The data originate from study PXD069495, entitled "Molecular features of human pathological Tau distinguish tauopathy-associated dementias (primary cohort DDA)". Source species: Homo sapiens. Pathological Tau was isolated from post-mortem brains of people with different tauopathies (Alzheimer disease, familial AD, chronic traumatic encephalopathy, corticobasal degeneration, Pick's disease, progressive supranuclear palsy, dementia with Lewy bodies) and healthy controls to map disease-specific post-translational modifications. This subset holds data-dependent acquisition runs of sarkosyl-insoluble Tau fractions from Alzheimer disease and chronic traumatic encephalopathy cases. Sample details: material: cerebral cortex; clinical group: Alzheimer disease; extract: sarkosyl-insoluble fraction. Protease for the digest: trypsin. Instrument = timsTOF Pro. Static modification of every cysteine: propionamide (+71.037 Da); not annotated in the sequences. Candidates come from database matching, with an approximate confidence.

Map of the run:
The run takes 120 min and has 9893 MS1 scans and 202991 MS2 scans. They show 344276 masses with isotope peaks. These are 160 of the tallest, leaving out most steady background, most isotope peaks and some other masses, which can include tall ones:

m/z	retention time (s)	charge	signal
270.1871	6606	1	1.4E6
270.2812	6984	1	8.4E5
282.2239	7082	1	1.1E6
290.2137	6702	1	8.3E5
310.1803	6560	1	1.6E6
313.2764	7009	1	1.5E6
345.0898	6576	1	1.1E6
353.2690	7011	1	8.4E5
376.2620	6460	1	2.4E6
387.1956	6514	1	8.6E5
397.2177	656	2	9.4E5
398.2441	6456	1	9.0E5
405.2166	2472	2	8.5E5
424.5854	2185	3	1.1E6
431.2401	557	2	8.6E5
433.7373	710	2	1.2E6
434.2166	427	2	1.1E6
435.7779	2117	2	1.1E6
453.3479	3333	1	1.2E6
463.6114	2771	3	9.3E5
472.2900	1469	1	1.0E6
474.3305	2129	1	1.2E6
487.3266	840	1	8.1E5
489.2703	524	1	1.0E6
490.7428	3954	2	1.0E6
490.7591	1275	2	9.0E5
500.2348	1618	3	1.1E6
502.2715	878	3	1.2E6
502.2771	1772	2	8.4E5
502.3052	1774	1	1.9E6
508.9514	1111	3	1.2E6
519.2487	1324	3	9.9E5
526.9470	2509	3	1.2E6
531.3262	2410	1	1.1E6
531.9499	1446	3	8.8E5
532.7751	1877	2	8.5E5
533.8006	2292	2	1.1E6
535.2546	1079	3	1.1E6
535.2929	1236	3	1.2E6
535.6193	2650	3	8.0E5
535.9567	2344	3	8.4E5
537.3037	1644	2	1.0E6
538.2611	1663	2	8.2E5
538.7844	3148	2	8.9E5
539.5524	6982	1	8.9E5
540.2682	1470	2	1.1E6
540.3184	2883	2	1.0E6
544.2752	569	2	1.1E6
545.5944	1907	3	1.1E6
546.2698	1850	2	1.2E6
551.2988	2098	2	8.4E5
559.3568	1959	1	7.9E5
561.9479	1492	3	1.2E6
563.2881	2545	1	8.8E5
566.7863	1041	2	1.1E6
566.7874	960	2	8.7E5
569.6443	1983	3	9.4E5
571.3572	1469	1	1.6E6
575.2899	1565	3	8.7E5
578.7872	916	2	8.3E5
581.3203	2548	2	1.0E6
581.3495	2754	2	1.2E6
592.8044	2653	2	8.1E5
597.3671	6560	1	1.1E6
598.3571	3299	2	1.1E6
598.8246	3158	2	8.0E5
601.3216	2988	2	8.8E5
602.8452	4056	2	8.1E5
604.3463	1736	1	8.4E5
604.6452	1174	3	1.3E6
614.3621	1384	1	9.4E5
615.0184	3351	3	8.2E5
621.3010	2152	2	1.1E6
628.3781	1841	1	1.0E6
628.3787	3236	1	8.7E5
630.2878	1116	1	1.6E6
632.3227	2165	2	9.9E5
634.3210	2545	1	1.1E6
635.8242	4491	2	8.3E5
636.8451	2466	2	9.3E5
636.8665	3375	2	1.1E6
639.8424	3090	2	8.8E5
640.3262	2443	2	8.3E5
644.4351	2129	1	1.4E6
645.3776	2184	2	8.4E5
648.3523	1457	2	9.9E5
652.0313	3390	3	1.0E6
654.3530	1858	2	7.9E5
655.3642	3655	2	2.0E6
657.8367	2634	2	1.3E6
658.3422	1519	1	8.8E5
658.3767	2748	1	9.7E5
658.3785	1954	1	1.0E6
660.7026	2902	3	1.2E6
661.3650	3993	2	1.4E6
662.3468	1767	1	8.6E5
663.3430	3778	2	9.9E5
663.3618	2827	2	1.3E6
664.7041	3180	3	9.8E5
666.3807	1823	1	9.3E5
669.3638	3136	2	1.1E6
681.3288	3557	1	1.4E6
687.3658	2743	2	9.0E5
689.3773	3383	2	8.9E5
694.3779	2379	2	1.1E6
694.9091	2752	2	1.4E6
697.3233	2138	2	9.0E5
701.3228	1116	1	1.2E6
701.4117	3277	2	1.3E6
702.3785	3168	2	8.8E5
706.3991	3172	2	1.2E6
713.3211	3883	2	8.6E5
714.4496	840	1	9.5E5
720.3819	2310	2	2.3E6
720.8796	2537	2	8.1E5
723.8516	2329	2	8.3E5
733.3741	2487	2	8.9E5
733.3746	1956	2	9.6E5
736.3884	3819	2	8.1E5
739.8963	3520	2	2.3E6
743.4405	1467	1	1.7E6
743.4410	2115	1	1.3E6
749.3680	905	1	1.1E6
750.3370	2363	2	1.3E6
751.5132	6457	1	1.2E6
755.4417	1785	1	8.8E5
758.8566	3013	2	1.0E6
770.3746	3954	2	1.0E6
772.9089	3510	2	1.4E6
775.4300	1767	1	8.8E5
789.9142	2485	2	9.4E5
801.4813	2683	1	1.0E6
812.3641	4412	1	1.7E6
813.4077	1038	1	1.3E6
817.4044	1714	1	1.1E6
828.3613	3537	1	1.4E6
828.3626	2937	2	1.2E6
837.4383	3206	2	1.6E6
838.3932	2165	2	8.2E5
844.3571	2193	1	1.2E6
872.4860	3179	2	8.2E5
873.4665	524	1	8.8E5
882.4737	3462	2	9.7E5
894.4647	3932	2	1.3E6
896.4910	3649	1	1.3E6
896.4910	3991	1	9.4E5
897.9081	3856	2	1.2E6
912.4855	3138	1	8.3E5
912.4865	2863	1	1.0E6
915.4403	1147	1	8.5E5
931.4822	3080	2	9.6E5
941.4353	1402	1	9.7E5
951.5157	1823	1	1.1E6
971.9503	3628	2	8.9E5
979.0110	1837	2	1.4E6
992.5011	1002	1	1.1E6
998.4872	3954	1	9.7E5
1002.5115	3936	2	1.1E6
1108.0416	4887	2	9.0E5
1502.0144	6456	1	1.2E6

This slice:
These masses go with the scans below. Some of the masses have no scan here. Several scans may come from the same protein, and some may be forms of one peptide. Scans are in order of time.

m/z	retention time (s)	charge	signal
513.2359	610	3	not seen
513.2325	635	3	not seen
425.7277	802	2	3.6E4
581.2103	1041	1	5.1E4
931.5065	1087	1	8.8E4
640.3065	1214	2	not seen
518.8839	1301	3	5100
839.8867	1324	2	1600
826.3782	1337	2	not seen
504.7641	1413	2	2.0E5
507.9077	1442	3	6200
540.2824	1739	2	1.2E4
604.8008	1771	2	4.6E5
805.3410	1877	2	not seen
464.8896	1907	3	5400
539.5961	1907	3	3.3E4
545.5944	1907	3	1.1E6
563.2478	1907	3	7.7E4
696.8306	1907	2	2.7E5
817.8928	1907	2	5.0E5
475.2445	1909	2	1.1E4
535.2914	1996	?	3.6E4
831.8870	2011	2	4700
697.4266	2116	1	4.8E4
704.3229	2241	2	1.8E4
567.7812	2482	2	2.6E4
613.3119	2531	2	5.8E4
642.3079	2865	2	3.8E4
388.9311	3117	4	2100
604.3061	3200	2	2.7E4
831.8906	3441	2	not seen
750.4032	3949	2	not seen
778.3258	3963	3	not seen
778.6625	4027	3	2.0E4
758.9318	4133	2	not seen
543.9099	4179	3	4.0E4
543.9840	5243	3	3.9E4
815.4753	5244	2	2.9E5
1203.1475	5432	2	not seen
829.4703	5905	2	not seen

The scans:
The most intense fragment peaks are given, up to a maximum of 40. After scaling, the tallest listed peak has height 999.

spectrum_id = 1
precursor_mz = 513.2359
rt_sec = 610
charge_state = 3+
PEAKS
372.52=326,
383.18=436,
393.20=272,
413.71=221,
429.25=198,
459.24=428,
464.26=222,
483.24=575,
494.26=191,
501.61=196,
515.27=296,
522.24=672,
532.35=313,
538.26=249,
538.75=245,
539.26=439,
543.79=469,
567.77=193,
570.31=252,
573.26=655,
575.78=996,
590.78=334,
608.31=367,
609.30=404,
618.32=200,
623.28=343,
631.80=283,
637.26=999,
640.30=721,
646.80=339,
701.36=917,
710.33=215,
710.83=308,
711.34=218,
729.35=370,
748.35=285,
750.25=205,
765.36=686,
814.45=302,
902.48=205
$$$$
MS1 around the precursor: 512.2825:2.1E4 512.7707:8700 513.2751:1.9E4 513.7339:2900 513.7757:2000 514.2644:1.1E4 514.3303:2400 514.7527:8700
Proposed peptides:
1) EEEGQSLKDEM(+15.99)AR 99%
Fragment matches:
637.26: y5
575.78: y10++
701.36: y6-CH4SO
640.30: y11++
765.36: y6
522.24: y4
573.26: y5-CH4SO
483.24: y8++
543.79: y10-CH4SO++
383.18: y6++
608.31: y11-CH4SO++
814.45: y7-CH4SO
631.80: y11-NH3++
393.20: y3
538.26: y9-H2O++
538.75: y9-NH3++

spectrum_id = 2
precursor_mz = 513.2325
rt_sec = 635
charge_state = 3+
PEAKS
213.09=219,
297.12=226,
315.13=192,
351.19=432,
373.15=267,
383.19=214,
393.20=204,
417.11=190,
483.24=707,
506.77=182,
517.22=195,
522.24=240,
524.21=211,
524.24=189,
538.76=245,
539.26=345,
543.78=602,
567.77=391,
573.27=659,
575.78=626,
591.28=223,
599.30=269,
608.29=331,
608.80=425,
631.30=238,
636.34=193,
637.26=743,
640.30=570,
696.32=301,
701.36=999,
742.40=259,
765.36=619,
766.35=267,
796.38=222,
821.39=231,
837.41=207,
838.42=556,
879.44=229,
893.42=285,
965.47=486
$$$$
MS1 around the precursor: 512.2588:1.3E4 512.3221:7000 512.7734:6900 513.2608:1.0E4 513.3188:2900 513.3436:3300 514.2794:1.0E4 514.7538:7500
The same precursor as scan 1 and at about the same time. The peaks in common include that scan's y3, y4, y5, y6, y6++, y8++, y10++ and y11++.
Proposed peptides:
1) EEEGQSLKDEM(+15.99)AR 99%
Fragment matches:
701.36: y6-CH4SO
637.26: y5
483.24: y8++
573.27: y5-CH4SO
575.78: y10++
765.36: y6
543.78: y10-CH4SO++
640.30: y11++
965.47: y8
696.32: y12-NH3++
538.76: y9-NH3++
522.24: y4
631.30: y11-H2O++
383.19: y6++
393.20: y3

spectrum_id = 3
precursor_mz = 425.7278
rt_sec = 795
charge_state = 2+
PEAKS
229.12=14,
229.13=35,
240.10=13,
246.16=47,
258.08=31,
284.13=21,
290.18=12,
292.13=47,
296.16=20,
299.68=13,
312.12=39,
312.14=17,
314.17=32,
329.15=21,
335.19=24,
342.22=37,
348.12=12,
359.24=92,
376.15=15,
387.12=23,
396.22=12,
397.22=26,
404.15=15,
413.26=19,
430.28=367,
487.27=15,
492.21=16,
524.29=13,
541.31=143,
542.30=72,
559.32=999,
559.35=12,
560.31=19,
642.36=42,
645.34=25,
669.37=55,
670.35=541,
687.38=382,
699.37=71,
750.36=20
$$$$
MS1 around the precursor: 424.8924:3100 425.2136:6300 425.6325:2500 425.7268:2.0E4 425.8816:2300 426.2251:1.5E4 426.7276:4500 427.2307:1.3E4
Proposed peptides:
1) YQEALAR 99%
Fragment matches:
559.32: y5
670.35: y6-NH3
687.38: y6
430.28: y4
541.31: y5-H2O
359.24: y3
542.30: y5-NH3
669.37: y6-H2O
292.13: b2
246.16: y2
342.22: y3-NH3
229.13: y2-NH3
314.17: int(EAL)
335.19: y6-H2O++
329.15: int(QEA)
296.16: int(EAL-H2O)
413.26: y4-NH3
492.21: b4
404.15: b3-NH3

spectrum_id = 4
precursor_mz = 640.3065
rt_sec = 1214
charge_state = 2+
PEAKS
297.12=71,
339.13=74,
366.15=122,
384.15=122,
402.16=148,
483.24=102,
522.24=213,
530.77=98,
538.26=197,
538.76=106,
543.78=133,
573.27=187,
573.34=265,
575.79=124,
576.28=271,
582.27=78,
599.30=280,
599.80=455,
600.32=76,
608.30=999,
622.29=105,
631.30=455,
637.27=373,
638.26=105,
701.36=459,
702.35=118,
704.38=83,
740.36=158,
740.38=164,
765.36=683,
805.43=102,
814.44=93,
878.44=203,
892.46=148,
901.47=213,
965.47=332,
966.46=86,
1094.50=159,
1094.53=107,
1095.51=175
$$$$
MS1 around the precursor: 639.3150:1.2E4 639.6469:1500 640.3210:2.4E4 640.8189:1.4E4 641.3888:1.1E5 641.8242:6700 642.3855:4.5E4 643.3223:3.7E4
Compared with scan 2, the neutral mass is about 258.08 Da lighter. Shared peaks include that scan's y4, y5, y6, y8, y8++ and y10++.
Proposed peptides:
1) EGQSLKDEM(+15.99)AR 99%
Fragment matches:
608.30: prec-CH4SO++
765.36: y6
701.36: y6-CH4SO
631.30: prec-H2O++
637.27: y5
965.47: y8
522.24: y4
878.44: y7
538.26: y9-H2O++
573.27: y5-CH4SO
740.36: b7-H2O
402.16: b4
543.78: y10-CH4SO++
575.79: y10++
384.15: b4-H2O
538.76: y9-NH3++
483.24: y8++
814.44: y7-CH4SO
297.12: b3-H2O

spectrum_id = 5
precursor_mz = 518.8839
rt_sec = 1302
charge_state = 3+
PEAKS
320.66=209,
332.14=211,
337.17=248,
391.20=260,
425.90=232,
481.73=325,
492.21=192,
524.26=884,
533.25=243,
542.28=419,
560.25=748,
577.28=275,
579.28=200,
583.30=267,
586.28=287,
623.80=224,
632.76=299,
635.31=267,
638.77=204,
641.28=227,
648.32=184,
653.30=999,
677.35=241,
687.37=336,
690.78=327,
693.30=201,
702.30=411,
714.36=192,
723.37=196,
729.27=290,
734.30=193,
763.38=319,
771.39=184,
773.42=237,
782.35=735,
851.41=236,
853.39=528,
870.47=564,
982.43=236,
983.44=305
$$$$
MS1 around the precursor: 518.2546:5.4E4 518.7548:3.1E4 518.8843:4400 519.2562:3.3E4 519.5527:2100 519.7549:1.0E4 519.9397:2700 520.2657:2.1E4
Proposed peptides:
1) SSNM(+15.99)HEAEEWYR 99%
Fragment matches:
653.30: y4
524.26: y3
560.25: y8++
782.35: y5
853.39: y6
702.30: y11-CH4SO++
690.78: y10++
982.43: y7
734.30: y11++

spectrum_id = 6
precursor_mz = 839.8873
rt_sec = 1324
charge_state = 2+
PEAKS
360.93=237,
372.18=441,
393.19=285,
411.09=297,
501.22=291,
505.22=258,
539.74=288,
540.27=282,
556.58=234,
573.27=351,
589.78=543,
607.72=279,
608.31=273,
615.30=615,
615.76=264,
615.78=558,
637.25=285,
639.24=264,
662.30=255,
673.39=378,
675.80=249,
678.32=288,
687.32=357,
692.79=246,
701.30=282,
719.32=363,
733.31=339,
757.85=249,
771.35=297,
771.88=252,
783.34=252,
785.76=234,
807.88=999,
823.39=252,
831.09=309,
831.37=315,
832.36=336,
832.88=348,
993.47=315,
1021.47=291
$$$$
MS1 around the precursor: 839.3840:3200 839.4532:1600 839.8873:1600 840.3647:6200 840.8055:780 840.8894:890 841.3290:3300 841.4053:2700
Proposed peptides: not identified

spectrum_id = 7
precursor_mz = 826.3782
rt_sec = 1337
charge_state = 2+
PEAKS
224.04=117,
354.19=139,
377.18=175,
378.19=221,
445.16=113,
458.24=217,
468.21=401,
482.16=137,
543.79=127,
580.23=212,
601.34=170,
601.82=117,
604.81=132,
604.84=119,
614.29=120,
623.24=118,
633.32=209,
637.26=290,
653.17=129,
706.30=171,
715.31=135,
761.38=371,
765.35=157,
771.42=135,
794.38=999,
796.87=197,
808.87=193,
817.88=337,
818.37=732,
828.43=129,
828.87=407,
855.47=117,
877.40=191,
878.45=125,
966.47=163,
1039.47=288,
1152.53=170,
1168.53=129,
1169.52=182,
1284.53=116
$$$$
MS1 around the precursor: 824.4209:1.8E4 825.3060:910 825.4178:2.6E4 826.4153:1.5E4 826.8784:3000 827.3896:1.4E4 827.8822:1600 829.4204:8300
Proposed peptides:
1) LEEEGQ(+0.98)SLKDEM(+15.99)AR 35%
2) LEEEGQSLKDEM(+15.99)AR at M+1 10%
Fragment matches for the leading candidate:
794.38: prec-CH4SO++
817.88: prec-NH3++
637.26: y5
458.24: y4-CH4SO
765.35: y6
878.45: y7

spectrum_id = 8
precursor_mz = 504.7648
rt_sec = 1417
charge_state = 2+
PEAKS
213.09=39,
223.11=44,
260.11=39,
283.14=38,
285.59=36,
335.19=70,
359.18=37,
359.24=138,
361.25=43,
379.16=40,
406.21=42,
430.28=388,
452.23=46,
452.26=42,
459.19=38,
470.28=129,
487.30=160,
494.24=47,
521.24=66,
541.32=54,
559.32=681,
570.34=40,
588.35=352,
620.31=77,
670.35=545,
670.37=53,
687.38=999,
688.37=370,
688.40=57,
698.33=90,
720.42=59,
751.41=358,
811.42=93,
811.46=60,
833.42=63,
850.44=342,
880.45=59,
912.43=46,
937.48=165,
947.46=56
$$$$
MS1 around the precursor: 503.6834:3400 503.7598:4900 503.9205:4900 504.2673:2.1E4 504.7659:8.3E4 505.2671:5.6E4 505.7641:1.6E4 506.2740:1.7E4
Relative to scan 3, the neutral mass is about 158.07 Da heavier. The peaks in common include scan 3's y3, y4, y5 and y6.
Proposed peptides:
1) ASYQEALAR 99%
Fragment matches:
687.38: y6
559.32: y5
670.35: y6-NH3
430.28: y4
850.44: y7
937.48: y8
359.24: y3
335.19: y6-H2O++
833.42: y7-NH3
541.32: y5-H2O
379.16: int(SYQ)

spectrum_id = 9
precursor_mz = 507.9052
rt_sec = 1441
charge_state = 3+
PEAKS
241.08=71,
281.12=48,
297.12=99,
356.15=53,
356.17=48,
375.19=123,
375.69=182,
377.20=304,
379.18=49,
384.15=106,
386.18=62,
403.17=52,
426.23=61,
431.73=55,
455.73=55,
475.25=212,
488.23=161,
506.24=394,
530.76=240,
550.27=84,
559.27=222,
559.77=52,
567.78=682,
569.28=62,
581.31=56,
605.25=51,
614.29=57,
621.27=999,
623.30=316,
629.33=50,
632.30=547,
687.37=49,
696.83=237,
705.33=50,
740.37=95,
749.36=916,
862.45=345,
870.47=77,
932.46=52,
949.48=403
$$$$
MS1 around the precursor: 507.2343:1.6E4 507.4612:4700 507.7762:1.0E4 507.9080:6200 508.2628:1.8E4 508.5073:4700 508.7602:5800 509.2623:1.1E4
Relative to scan 2, the neutral mass is about 15.98 Da lighter. Moved by the same mass, divided by the ion's charge: scan 2's y5 to 621.27, y6 to 749.36, y6++ to 375.19, y8 to 949.48, y8++ to 475.25.
Proposed peptides:
1) EEEGQSLKDEMAR 99%
Fragment matches:
621.27: y5
749.36: y6
567.78: y10++
632.30: y11++
949.48: y8
506.24: y4
862.45: y7
623.30: y11-H2O++
377.20: y3
530.76: y9-NH3++
696.83: y12++
559.27: y10-NH3++
475.25: y8++
488.23: y4-H2O
375.19: y6++
241.08: b2-H2O
431.73: y7++
932.46: y8-NH3

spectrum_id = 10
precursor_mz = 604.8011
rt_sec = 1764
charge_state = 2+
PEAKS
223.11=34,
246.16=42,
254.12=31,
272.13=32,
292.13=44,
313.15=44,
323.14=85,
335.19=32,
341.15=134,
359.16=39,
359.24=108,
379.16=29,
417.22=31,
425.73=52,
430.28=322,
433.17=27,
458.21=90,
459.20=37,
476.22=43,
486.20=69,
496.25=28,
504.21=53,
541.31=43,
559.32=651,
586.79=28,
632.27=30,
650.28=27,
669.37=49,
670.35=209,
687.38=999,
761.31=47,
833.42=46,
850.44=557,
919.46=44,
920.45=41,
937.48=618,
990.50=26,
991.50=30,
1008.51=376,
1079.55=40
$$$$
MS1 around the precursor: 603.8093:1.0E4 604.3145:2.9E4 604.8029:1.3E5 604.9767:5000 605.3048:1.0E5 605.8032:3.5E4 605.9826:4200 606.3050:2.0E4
Relative to scan 8, the neutral mass is about 200.07 Da heavier. Shared peaks include scan 8's y3, y4, y5, y6, y7 and y8.
Proposed peptides:
1) EAASYQEALAR 99%
Fragment matches:
687.38: y6
559.32: y5
937.48: y8
850.44: y7
1008.51: y9
430.28: y4
670.35: y6-NH3
341.15: b4-H2O
359.24: y3
504.21: b5-H2O
425.73: y7++
669.37: y6-H2O
761.31: b7-H2O
833.42: y7-NH3
292.13: int(YQ)
919.46: y8-H2O
541.31: y5-H2O
246.16: y2
920.45: y8-NH3
1079.55: y10
359.16: b4
335.19: y6-H2O++
272.13: b3
254.12: b3-H2O
417.22: y7-NH3++
632.27: b6-H2O
991.50: y9-H2O isotope
379.16: int(SYQ)
496.25: y9-NH3++
650.28: b6
990.50: y9-H2O

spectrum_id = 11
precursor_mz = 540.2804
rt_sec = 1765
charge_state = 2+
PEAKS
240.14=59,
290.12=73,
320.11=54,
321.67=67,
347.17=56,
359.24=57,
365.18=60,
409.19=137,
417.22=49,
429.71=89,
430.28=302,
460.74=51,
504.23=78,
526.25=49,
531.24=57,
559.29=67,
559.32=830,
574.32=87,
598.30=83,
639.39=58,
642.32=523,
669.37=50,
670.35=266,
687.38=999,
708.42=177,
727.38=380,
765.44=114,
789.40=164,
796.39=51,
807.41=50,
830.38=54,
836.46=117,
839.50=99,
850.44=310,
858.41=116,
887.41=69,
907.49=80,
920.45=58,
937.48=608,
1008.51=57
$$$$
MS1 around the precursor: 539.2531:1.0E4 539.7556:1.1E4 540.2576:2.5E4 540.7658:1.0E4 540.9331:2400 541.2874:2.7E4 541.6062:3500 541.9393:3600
Relative to scan 8, the neutral mass is about 71.03 Da heavier. Recurring here: that scan's y3, y4, y5, y6, y7 and y8.
Proposed peptides:
1) AASYQEALAR 99%
Fragment matches:
687.38: y6
559.32: y5
937.48: y8
850.44: y7
430.28: y4
670.35: y6-NH3
920.45: y8-NH3
1008.51: y9
359.24: y3
669.37: y6-H2O
417.22: y7-NH3++

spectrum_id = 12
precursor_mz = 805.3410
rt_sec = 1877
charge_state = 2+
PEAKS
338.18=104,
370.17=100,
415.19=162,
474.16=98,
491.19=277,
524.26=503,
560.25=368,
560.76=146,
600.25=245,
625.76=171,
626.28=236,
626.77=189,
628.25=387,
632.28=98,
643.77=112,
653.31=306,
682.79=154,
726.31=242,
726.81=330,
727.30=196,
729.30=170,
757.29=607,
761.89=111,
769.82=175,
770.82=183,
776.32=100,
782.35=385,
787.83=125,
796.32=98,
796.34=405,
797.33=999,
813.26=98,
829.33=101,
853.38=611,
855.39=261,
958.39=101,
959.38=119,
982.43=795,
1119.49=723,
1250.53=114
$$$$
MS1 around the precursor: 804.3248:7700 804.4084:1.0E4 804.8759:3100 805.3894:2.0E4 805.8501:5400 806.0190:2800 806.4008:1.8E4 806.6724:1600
Compared with scan 5, this peptide measures about 55.04 Da heavier. The peaks in common include scan 5's y3, y4, y5, y6, y7 and y8++.
Proposed peptides:
1) ASSNMHEAEEWYR 99%
Fragment matches:
982.43: y7
1119.49: y8
853.38: y6
757.29: b7
524.26: y3
796.34: prec-H2O++
628.25: b6
782.35: y5
560.25: y8++
726.81: y11++ isotope
653.31: y4
491.19: b5
726.31: y11++
769.82: y12++
625.76: y9++
729.30: a7
682.79: y10++
1250.53: y9
338.18: y2
474.16: b5-NH3

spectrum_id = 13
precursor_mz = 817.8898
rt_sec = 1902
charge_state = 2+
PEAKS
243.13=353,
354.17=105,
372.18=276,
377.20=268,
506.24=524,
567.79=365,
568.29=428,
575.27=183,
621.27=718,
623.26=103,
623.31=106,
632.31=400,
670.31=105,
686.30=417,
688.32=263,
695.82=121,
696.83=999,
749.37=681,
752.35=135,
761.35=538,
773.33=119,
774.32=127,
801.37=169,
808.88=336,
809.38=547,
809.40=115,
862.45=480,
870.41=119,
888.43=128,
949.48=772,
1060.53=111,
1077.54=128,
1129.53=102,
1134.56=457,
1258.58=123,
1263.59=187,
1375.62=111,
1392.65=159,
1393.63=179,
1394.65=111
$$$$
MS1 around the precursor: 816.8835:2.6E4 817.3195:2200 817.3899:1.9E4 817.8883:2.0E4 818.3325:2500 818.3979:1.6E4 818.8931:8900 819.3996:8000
Relative to scan 9, this peptide measures about 113.07 Da heavier. Recurring here: that scan's y4, y5, y6, y7, y8, y10++, y11++ and y12++.
Proposed peptides:
1) LEEEGQSLKDEMAR 99%
Fragment matches:
696.83: y12++
949.48: y8
621.27: y5
749.37: y6
809.38: prec-NH3++
761.35: y13++
506.24: y4
862.45: y7
1134.56: y10
568.29: y10++ isotope
686.30: b6
632.31: y11++
567.79: y10++
243.13: b2
808.88: prec-H2O++
372.18: b3
377.20: y3
688.32: y12-NH3++
1263.59: y11
1392.65: y12
752.35: y13-H2O++
1077.54: y9
1258.58: b11
773.33: b7
1375.62: y12-NH3
1060.53: y9-NH3
623.31: y11-H2O++
354.17: b3-H2O

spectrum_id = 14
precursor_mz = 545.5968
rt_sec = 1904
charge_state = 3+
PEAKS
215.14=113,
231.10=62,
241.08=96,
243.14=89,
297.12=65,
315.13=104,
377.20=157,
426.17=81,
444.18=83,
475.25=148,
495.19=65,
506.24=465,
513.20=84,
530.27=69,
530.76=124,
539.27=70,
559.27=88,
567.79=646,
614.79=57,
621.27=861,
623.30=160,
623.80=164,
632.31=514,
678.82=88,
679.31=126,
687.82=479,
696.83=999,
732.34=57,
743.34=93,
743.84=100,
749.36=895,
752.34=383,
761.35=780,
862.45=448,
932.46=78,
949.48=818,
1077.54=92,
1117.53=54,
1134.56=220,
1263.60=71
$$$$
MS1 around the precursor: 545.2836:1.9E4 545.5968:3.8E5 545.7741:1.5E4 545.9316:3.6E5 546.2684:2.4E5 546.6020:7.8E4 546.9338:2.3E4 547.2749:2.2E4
The same neutral mass as scan 13, at another charge and at about the same time. Recurring here: scan 13's y8, y9, y10, y10++, y11, y11++, y12++ and y13++.
Proposed peptides:
1) LEEEGQSLKDEMAR 99%
Fragment matches:
696.83: y12++
749.36: y6
621.27: y5
949.48: y8
761.35: y13++
567.79: y10++
632.31: y11++
687.82: y12-H2O++
506.24: y4
862.45: y7
752.34: y13-H2O++
1134.56: y10
623.80: y11-H2O++ isotope
623.30: y11-H2O++
377.20: y3
475.25: y8++
530.76: y9-NH3++
215.14: a2
315.13: int(EGQ)
1077.54: y9
243.14: b2
559.27: y10-NH3++
444.18: int(EEGQ)
932.46: y8-NH3
1263.60: y11
539.27: y9++
530.27: y9-H2O++
297.12: int(EGQ-H2O)
732.34: y6-NH3
1117.53: y10-NH3

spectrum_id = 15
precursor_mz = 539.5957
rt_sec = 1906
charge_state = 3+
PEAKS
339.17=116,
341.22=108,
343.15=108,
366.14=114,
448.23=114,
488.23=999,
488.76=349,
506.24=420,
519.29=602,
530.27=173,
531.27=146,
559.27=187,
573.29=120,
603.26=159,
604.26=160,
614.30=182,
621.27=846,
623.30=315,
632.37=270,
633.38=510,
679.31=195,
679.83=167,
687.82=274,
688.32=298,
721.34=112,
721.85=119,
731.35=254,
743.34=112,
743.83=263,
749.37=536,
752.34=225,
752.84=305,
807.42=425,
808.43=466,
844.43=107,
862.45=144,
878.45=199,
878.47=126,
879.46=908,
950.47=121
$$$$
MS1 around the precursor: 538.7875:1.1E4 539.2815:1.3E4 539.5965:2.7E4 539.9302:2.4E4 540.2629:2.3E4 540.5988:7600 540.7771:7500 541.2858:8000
Compared with scan 13, this peptide measures about 18.00 Da lighter. Shared peaks include that scan's y4, y5, y6 and y7. Shifted by that mass, divided by the ion's charge: that scan's y11++ to 623.30, y12++ to 687.82, y13++ to 752.34.
Proposed peptides:
1) LEEEGQS(-18.01)LKDEMAR 65%
2) LEEE(-18.01)GQSLKDEMAR 20%
Fragment matches for the leading candidate:
488.23: y4-H2O
621.27: y5
749.37: y6
506.24: y4
623.30: y11++
752.84: y13++ isotope
688.32: y12++ isotope
687.82: y12++
743.83: y13-NH3++
731.35: y6-H2O
752.34: y13++
679.31: y12-NH3++
614.30: y11-H2O++
530.27: y9++
603.26: y5-H2O
862.45: y7
743.34: y13-H2O++
844.43: y7-H2O

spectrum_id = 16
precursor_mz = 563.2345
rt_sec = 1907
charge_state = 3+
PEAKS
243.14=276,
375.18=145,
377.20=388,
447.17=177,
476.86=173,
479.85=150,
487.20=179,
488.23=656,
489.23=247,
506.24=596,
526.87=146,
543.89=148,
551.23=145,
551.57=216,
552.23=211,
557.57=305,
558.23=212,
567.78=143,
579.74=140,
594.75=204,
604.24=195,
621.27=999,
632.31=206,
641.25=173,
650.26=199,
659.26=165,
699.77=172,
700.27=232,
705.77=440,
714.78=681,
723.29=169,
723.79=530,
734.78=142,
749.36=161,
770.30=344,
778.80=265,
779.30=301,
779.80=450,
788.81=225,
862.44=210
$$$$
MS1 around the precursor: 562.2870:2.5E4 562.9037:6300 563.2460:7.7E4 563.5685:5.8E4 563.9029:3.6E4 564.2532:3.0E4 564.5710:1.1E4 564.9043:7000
Against scan 14, this peptide measures about 52.91 Da heavier. The peaks in common include scan 14's b2, y3, y4, y5, y6, y7 and y10++. Moved by the same mass, divided by the ion's charge: scan 14's y12++ to 723.29.
Proposed peptides:
1) LEEEGQSLKDEMAR with an iron(III) ion in place of three protons (+52.911 Da) (unlocalised) 90%
Fragment matches:
621.27: y5
488.23: y4-H2O
506.24: y4
779.80: y13-H2O++ 2nd isotope
377.20: y3
779.30: y13-H2O++ isotope
243.14: b2
778.80: y13-H2O++
862.44: y7
604.24: y5-NH3
723.29: y12++
749.36: y6
375.18: y6++
567.78: y10++

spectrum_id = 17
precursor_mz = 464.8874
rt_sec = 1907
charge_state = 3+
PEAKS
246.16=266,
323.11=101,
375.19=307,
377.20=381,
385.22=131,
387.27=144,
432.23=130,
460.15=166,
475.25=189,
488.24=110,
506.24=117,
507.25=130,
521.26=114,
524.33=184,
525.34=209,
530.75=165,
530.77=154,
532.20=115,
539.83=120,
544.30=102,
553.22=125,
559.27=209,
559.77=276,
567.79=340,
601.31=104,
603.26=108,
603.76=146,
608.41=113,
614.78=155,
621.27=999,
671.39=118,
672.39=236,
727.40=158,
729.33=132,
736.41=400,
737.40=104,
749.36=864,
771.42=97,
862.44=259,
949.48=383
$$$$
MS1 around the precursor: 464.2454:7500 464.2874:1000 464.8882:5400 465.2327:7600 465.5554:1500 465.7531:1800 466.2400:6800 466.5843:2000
Compared with scan 9, the neutral mass is about 129.05 Da lighter. Recurring here: that scan's y4, y5, y6, y6++, y7, y8, y8++ and y10++.
Proposed peptides:
1) EEGQSLKDEMAR 99%
Fragment matches:
621.27: y5
749.36: y6
949.48: y8
377.20: y3
567.79: y10++
375.19: y6++
559.77: y10-NH3++ isotope
246.16: y2
862.44: y7
559.27: y10-NH3++
475.25: y8++
530.75: y9-NH3++
506.24: y4
488.24: y4-H2O
603.26: y5-H2O

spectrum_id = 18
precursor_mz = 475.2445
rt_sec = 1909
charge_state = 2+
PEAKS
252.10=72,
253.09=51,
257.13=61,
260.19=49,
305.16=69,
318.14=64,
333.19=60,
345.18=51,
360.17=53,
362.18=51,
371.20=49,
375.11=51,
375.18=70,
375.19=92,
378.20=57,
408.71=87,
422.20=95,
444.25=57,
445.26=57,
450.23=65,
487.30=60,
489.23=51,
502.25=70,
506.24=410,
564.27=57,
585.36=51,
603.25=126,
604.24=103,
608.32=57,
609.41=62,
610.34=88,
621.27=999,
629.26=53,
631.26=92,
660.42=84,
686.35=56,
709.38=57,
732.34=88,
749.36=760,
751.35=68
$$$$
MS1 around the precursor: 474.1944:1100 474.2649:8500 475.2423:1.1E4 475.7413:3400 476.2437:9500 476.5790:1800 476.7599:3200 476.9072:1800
Against scan 17, the neutral mass is about 443.17 Da lighter. The peaks in common include scan 17's y4, y5, y6 and y6++.
Proposed peptides:
1) SLKDEMAR 55%
Fragment matches:
621.27: y5
749.36: y6
506.24: y4
603.25: y5-H2O
604.24: y5-NH3
732.34: y6-NH3
375.18: y6++
444.25: b4
360.17: y3-NH3

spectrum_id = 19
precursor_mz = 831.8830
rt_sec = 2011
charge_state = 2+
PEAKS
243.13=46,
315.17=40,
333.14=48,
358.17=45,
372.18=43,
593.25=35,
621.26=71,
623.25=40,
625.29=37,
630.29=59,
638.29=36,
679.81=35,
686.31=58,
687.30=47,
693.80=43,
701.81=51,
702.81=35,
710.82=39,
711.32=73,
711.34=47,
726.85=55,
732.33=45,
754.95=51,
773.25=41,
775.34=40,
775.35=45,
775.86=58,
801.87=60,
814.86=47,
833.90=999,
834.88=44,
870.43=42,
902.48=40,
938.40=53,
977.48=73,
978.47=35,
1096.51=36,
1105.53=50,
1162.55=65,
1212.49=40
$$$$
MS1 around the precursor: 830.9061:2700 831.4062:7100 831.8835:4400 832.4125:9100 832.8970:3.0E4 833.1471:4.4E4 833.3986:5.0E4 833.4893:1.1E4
Compared with scan 14, the neutral mass is about 27.98 Da heavier. The peaks in common include that scan's b2. Shifted by that mass, divided by the ion's charge: that scan's y9 to 1105.53, y10 to 1162.55, y12++ to 710.82, y13++ to 775.34.
Proposed peptides:
1) LEEEGQS(+27.99)LKDEMAR 85%
Fragment matches:
1162.55: y10
701.81: y12-H2O++
1105.53: y9
243.13: b2
732.33: y6-NH3
372.18: b3
775.34: y13++
710.82: y12++

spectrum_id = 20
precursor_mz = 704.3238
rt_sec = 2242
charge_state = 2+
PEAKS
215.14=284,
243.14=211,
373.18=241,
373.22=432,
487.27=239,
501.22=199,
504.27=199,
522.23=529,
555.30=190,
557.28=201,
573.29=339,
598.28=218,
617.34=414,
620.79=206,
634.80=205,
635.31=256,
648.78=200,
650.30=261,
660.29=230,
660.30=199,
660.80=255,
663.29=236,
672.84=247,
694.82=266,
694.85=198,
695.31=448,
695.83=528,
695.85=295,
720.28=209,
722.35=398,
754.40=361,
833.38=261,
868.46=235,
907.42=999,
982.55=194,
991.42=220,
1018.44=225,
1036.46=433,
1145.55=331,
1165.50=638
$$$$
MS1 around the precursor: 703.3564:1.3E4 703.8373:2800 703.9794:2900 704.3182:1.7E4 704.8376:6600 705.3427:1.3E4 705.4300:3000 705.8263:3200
Compared with scan 13, the neutral mass is about 227.13 Da lighter. The peaks in common include that scan's b2. Moved by the same mass: that scan's y6 to 522.23 (y4 here), y7 to 635.31 (y5 here), y8 to 722.35 (y6 here), y10 to 907.42 (y8 here), y11 to 1036.46 (y9 here).
Proposed peptides:
1) LEEEGQSLKDEM 99%
Fragment matches:
907.42: y8
1165.50: y10
522.23: y4
695.31: prec-H2O++
1036.46: y9
722.35: y6
215.14: a2
833.38: y7-NH3
635.31: y5
1018.44: y9-H2O
243.14: b2
620.79: b11-H2O++
501.22: b4

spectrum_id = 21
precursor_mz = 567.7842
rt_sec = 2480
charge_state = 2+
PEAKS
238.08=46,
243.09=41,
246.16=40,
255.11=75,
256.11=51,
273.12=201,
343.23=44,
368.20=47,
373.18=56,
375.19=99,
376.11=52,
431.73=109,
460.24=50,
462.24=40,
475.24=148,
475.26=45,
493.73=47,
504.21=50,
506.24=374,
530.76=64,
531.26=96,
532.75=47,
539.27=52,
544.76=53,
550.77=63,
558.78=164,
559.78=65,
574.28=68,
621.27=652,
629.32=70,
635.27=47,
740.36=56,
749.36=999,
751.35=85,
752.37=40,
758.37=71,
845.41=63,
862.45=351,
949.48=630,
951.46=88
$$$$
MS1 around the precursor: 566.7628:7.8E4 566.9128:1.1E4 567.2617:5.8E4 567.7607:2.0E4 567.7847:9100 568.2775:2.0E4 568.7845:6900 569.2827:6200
Against scan 17, the neutral mass is about 258.09 Da lighter. Recurring here: scan 17's y2, y4, y5, y6, y6++, y7, y8 and y8++.
Proposed peptides:
1) GQSLKDEMAR 99%
Fragment matches:
749.36: y6
621.27: y5
949.48: y8
506.24: y4
862.45: y7
273.12: b3
558.78: prec-H2O++
475.24: y8++
431.73: y7++
375.19: y6++
255.11: b3-H2O
758.37: b7
629.32: b6
530.76: y9-NH3++
845.41: y7-NH3
740.36: b7-H2O
539.27: y9++
504.21: int(KDEM)
368.20: b4-H2O
246.16: y2

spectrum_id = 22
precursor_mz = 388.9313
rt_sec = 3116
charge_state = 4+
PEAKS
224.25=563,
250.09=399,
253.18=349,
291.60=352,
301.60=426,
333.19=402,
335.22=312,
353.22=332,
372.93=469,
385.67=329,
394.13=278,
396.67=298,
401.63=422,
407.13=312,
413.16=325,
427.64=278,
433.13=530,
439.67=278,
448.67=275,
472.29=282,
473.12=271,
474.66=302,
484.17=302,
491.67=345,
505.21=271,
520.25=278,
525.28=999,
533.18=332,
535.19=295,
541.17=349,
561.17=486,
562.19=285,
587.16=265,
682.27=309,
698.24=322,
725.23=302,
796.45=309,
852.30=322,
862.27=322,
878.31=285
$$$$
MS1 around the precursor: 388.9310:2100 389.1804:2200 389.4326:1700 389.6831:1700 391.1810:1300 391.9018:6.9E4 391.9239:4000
Proposed peptides: unidentified

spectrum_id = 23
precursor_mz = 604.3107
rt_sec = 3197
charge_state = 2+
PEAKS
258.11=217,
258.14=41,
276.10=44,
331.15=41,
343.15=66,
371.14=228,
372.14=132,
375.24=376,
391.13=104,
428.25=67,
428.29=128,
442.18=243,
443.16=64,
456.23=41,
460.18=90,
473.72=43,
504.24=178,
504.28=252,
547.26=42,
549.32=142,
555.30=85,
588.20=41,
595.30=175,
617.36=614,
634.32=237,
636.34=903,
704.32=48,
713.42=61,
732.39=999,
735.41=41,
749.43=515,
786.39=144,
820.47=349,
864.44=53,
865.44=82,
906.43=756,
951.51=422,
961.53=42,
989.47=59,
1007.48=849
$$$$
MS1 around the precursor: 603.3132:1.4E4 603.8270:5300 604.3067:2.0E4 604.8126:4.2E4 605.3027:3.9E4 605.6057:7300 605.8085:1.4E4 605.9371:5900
Proposed peptides:
1) SLTCDLESLR 99%
Fragment matches:
732.39: y6
1007.48: y8
906.43: y7
617.36: y5
375.24: y3
504.28: y4
504.24: y8++
595.30: prec-H2O++
391.13: int(TCD)
989.47: y8-H2O
704.32: b6
276.10: int(TC)

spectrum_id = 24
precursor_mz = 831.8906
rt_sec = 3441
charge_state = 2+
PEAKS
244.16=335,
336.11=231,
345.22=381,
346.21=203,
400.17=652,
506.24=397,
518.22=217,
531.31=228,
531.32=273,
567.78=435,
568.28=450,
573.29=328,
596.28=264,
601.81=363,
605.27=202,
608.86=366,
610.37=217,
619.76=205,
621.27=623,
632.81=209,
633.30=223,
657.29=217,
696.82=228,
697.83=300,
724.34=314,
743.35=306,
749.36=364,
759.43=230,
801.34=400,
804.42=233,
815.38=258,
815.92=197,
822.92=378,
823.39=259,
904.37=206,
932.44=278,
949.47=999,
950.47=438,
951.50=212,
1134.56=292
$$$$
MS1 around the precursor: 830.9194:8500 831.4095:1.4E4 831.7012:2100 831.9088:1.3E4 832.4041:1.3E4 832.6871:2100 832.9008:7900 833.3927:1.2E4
Against scan 14, the neutral mass is about 28.00 Da heavier. The peaks in common include scan 14's y4, y5, y6, y8, y10, y10++ and y12++.
Proposed peptides:
1) (+27.99)-LEEEGQSLKDEMAR 90%
Fragment matches:
949.47: y8
400.17: b3
621.27: y5
568.28: y10++ isotope
567.78: y10++
506.24: y4
749.36: y6
1134.56: y10
932.44: y8-NH3
696.82: y12++

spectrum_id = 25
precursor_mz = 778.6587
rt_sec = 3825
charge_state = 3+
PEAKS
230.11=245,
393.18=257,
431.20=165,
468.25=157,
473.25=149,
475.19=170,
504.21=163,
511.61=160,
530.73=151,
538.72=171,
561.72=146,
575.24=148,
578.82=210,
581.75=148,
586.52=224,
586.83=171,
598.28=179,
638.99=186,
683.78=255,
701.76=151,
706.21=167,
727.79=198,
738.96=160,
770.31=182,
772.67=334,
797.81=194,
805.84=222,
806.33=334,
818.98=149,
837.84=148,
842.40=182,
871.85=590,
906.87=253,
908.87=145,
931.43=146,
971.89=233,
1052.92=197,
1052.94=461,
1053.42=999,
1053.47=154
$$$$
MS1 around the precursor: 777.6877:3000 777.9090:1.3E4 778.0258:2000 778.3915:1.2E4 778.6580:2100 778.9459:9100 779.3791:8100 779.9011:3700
Proposed peptides:
1) TQYEAMASSN(+0.98)MHEAEEWYR 40%
Fragment matches:
772.67: prec-H2O+++
393.18: b3
906.87: y15++
230.11: b2
805.84: y13++
1052.92: y17++
770.31: y12++
504.21: b4-H2O
575.24: b5-H2O

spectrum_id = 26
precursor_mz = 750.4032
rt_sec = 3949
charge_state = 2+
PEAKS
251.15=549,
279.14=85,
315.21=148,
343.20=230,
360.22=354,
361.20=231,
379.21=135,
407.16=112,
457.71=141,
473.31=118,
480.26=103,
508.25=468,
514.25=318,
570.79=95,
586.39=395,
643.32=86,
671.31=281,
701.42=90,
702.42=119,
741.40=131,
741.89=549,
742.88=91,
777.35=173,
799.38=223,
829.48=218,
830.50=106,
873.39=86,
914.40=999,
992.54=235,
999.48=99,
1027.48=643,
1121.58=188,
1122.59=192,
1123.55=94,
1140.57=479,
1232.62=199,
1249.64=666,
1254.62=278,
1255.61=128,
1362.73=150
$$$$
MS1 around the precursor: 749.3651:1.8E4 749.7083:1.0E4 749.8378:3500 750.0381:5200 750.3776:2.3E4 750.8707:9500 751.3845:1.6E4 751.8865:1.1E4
Proposed peptides:
1) HLQEYQDLLNVK 99%
Fragment matches:
914.40: b7
1249.64: y10
1027.48: b8
741.89: prec-NH3++
251.15: b2
1140.57: b9
508.25: b4
586.39: y5
360.22: y3
514.25: b8++
671.31: b5
1254.62: b10
992.54: y8
361.20: b3-H2O
343.20: y3-NH3
799.38: b6
829.48: y7
1232.62: y10-NH3
1122.59: y9 isotope
1121.58: y9
1362.73: y11
457.71: b7++
379.21: b3
741.40: prec-H2O++
473.31: y4
480.26: a4
570.79: b9++
1123.55: b9-NH3
701.42: y6
643.32: a5

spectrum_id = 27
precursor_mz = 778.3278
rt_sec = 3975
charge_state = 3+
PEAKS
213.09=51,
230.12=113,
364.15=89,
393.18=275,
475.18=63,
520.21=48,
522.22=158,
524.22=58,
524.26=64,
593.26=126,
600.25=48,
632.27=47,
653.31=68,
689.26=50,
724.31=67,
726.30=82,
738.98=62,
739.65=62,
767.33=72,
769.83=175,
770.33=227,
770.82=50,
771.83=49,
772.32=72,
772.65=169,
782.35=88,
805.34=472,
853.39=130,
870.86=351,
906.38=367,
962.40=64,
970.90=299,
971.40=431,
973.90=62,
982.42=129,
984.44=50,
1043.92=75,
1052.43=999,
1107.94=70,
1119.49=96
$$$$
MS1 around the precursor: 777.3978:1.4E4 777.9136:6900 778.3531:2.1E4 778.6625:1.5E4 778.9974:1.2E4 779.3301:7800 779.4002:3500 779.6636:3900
Compared with scan 12, this peptide measures about 723.29 Da heavier. The peaks in common include scan 12's y3, y4, y5, y6, y7, y8, y11++ and y12++.
Proposed peptides:
1) TQYEAMASSNMHEAEEWYR 99%
Fragment matches:
1052.43: y17++
805.34: y13++
971.40: y16++ isotope
906.38: y15++
870.86: y14++
970.90: y16++
393.18: b3
770.33: y12++ isotope
769.83: y12++
772.65: prec-NH3+++
522.22: b4
853.39: y6
982.42: y7
593.26: b5
230.12: b2
1119.49: y8
364.15: int(YEA)
782.35: y5
726.30: y11++
1043.92: y17-NH3++
772.32: prec-H2O+++
1107.94: y18-NH3++
653.31: y4
724.31: b6
524.26: y3
213.09: b2-NH3

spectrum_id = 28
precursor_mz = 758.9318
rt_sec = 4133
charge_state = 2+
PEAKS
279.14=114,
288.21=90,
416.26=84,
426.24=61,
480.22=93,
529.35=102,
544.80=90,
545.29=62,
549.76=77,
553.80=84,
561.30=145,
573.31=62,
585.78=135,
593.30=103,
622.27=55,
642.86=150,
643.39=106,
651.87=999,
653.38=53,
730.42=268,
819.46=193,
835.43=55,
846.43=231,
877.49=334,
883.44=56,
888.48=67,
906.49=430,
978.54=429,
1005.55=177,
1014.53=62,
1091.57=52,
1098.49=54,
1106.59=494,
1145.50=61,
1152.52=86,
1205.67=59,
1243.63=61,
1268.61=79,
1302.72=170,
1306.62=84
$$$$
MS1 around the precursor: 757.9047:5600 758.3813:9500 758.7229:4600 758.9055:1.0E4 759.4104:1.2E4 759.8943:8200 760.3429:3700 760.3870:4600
Proposed peptides:
1) TIPVQTFSNLQIR 99%
Fragment matches:
651.87: y11++
1106.59: y9
978.54: y8
877.49: y7
730.42: y6
1302.72: y11
642.86: y11-H2O++
643.39: y5
529.35: y4
544.80: y9-H2O++
288.21: y2
416.26: y3
553.80: y9++
573.31: int(PVQTF)
545.29: y9-NH3++
426.24: int(PVQT)
1205.67: y10

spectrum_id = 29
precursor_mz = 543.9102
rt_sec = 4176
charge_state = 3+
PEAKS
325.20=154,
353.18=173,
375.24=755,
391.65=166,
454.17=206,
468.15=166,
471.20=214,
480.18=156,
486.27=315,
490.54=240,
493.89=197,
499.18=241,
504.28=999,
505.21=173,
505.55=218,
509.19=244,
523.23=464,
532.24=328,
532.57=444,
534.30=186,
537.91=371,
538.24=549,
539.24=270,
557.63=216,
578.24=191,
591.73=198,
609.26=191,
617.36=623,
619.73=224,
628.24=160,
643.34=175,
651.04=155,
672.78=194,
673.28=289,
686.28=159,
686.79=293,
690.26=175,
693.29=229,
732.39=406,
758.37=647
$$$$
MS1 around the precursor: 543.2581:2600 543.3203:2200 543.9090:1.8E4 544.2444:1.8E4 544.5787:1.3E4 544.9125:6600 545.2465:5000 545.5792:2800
Proposed peptides:
1) QLQSLTCDLESLR + an iron(III) ion in place of three protons (+52.911 Da) (site open) 40%
Fragment matches:
504.28: y4
375.24: y3
617.36: y5
538.24: prec-NH3+++
537.91: prec-H2O+++
486.27: y4-H2O
578.24: y9-H2O++
353.18: b3-NH3
686.28: y11-NH3++
480.18: y7++

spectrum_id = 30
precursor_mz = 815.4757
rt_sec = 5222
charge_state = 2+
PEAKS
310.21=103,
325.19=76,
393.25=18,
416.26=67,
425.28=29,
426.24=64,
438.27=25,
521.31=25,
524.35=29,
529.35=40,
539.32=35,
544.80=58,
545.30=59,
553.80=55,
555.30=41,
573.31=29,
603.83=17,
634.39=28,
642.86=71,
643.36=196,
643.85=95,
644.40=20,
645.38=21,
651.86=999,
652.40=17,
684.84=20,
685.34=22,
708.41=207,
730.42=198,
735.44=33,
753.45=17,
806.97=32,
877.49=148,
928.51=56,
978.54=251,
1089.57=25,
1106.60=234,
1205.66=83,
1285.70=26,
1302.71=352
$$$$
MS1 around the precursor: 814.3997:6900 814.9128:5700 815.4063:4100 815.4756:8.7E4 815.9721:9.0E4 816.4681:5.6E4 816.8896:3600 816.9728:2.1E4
Relative to scan 28, this peptide measures about 113.09 Da heavier. Shared peaks include scan 28's y6, y7, y8, y9, y9++, y10, y11 and y11++.
Proposed peptides:
1) ITIPVQTFSNLQIR 99%
Fragment matches:
651.86: y11++
1302.71: y11
978.54: y8
1106.60: y9
708.41: y12++
730.42: y6
877.49: y7
310.21: b3-H2O
1205.66: y10
325.19: int(PVQ)
642.86: y11-H2O++
416.26: y3
426.24: int(PVQT)
545.30: y9-H2O++ isotope
544.80: y9-H2O++
553.80: y9++
529.35: y4
735.44: b7-H2O
806.97: prec-NH3++
425.28: b4
573.31: int(PVQTF)
524.35: b5
634.39: b6-H2O
1285.70: y11-NH3
1089.57: y9-NH3
438.27: int(IPVQ)
652.40: b6
753.45: b7

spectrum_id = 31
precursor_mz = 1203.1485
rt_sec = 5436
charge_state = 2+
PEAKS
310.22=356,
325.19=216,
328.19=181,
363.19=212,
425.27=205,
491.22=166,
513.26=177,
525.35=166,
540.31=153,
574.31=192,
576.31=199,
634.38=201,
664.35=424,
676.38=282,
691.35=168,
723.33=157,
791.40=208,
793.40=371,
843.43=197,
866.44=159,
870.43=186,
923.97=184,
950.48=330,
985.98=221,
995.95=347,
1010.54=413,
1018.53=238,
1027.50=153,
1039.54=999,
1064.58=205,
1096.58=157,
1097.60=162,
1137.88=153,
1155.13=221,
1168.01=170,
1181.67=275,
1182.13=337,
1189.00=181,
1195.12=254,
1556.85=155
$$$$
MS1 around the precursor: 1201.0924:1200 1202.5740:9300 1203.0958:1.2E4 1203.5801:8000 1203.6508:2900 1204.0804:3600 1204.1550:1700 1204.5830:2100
Proposed peptides:
1) ITIPVQTFSNLQIR(+0.98)ETSLDTK 40%
Fragment matches:
1039.54: y18++
664.35: y6
793.40: y7
310.22: b3-H2O
950.48: y8
325.19: int(PVQ)
363.19: y3
425.27: b4
634.38: b6-H2O

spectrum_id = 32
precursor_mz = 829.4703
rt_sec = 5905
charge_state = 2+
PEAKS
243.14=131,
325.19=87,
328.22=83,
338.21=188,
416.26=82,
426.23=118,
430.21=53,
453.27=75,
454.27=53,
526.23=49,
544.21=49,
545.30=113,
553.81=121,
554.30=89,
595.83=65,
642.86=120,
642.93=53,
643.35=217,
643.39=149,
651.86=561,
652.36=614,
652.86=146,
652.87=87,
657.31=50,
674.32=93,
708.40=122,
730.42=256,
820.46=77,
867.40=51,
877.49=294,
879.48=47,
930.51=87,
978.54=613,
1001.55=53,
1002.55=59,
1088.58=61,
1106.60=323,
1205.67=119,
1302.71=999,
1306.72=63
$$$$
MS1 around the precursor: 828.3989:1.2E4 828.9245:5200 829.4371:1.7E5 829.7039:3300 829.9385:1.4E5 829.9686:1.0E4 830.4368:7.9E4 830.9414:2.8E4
Relative to scan 30, this peptide measures about 27.99 Da heavier. Recurring here: scan 30's y7, y8, y9, y9++, y10, y11, y11++ and y12++. Moved by the same mass: scan 30's b4 to 453.27.
Proposed peptides:
1) (+27.99)-ITIPVQTFSNLQIR 80%
2) IT(+27.99)IPVQTFSNLQIR 5%
Fragment matches for the leading candidate:
1302.71: y11
652.36: y11++ isotope
978.54: y8
651.86: y11++
1106.60: y9
877.49: y7
730.42: y6
643.35: y11-NH3++
338.21: b3-H2O
643.39: y5
243.14: b2
708.40: y12++
553.81: y9++
642.86: y11-H2O++
1205.67: y10
426.23: int(PVQT)
325.19: int(PVQ)
328.22: a3
416.26: y3
820.46: prec-H2O++
453.27: b4
1088.58: y9-H2O

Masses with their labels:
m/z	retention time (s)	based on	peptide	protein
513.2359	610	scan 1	EEEGQSLKDEM(+15.99)AR	GFAP
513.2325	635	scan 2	EEEGQSLKDEM(+15.99)AR	GFAP
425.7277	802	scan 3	YQEALAR	GFAP
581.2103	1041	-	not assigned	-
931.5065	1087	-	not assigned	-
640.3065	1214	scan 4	EGQSLKDEM(+15.99)AR	GFAP
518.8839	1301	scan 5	SSNM(+15.99)HEAEEWYR	GFAP
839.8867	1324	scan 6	not assigned	-
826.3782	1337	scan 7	LEEEGQ(+0.98)SLKDEM(+15.99)AR (only a guess)	GFAP, if the peptide is right
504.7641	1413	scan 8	ASYQEALAR	GFAP
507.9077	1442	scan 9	EEEGQSLKDEMAR	GFAP
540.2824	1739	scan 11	AASYQEALAR	GFAP
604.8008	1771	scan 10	EAASYQEALAR	GFAP
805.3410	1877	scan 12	ASSNMHEAEEWYR	GFAP
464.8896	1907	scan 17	EEGQSLKDEMAR	GFAP
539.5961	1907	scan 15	LEEEGQS(-18.01)LKDEMAR (site uncertain)	GFAP
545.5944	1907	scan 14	LEEEGQSLKDEMAR	GFAP
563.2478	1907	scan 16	LEEEGQSLKDEMAR + an iron(III) ion in place of three protons (+52.911 Da) (site open)	GFAP
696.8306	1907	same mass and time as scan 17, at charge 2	EEGQSLKDEMAR	GFAP
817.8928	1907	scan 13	LEEEGQSLKDEMAR	GFAP
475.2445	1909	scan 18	SLKDEMAR (uncertain)	GFAP, if the peptide is right
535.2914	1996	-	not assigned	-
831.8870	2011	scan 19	LEEEGQS(+27.99)LKDEMAR	GFAP
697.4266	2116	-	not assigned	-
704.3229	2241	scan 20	LEEEGQSLKDEM	GFAP
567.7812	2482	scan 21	GQSLKDEMAR	GFAP
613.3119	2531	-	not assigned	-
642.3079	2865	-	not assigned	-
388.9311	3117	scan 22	not assigned	-
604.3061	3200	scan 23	SLTCDLESLR	GFAP
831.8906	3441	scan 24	(+27.99)-LEEEGQSLKDEMAR	GFAP
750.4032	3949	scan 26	HLQEYQDLLNVK	GFAP
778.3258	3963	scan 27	TQYEAMASSNMHEAEEWYR	GFAP
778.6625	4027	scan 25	TQYEAMASSN(+0.98)MHEAEEWYR (only a guess)	GFAP, if the peptide is right
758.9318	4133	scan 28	TIPVQTFSNLQIR	GFAP
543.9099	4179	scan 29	QLQSLTCDLESLR + an iron(III) ion in place of three protons (+52.911 Da) (site open) (only a guess)	GFAP, if the peptide is right
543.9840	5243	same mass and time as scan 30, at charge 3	ITIPVQTFSNLQIR	GFAP
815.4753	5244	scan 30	ITIPVQTFSNLQIR	GFAP
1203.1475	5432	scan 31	ITIPVQTFSNLQIR(+0.98)ETSLDTK (only a guess)	GFAP, if the peptide is right
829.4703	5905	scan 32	(+27.99)-ITIPVQTFSNLQIR (site uncertain)	GFAP

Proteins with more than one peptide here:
- Scans 1, 2, 3, 4, 5, 8, 9, 10, 11, 12, 13, 14, 15, 16, 17, 19, 20, 21, 23, 24, 26, 27, 28, 30 and 32: 17 peptides of Glial fibrillary acidic protein (GFAP, P14136). These scans cover residues 240-258, 291-300, 320-356 and 377-390 of its 432 residues. Scans 7, 18, 25, 29 and 31 may belong here too.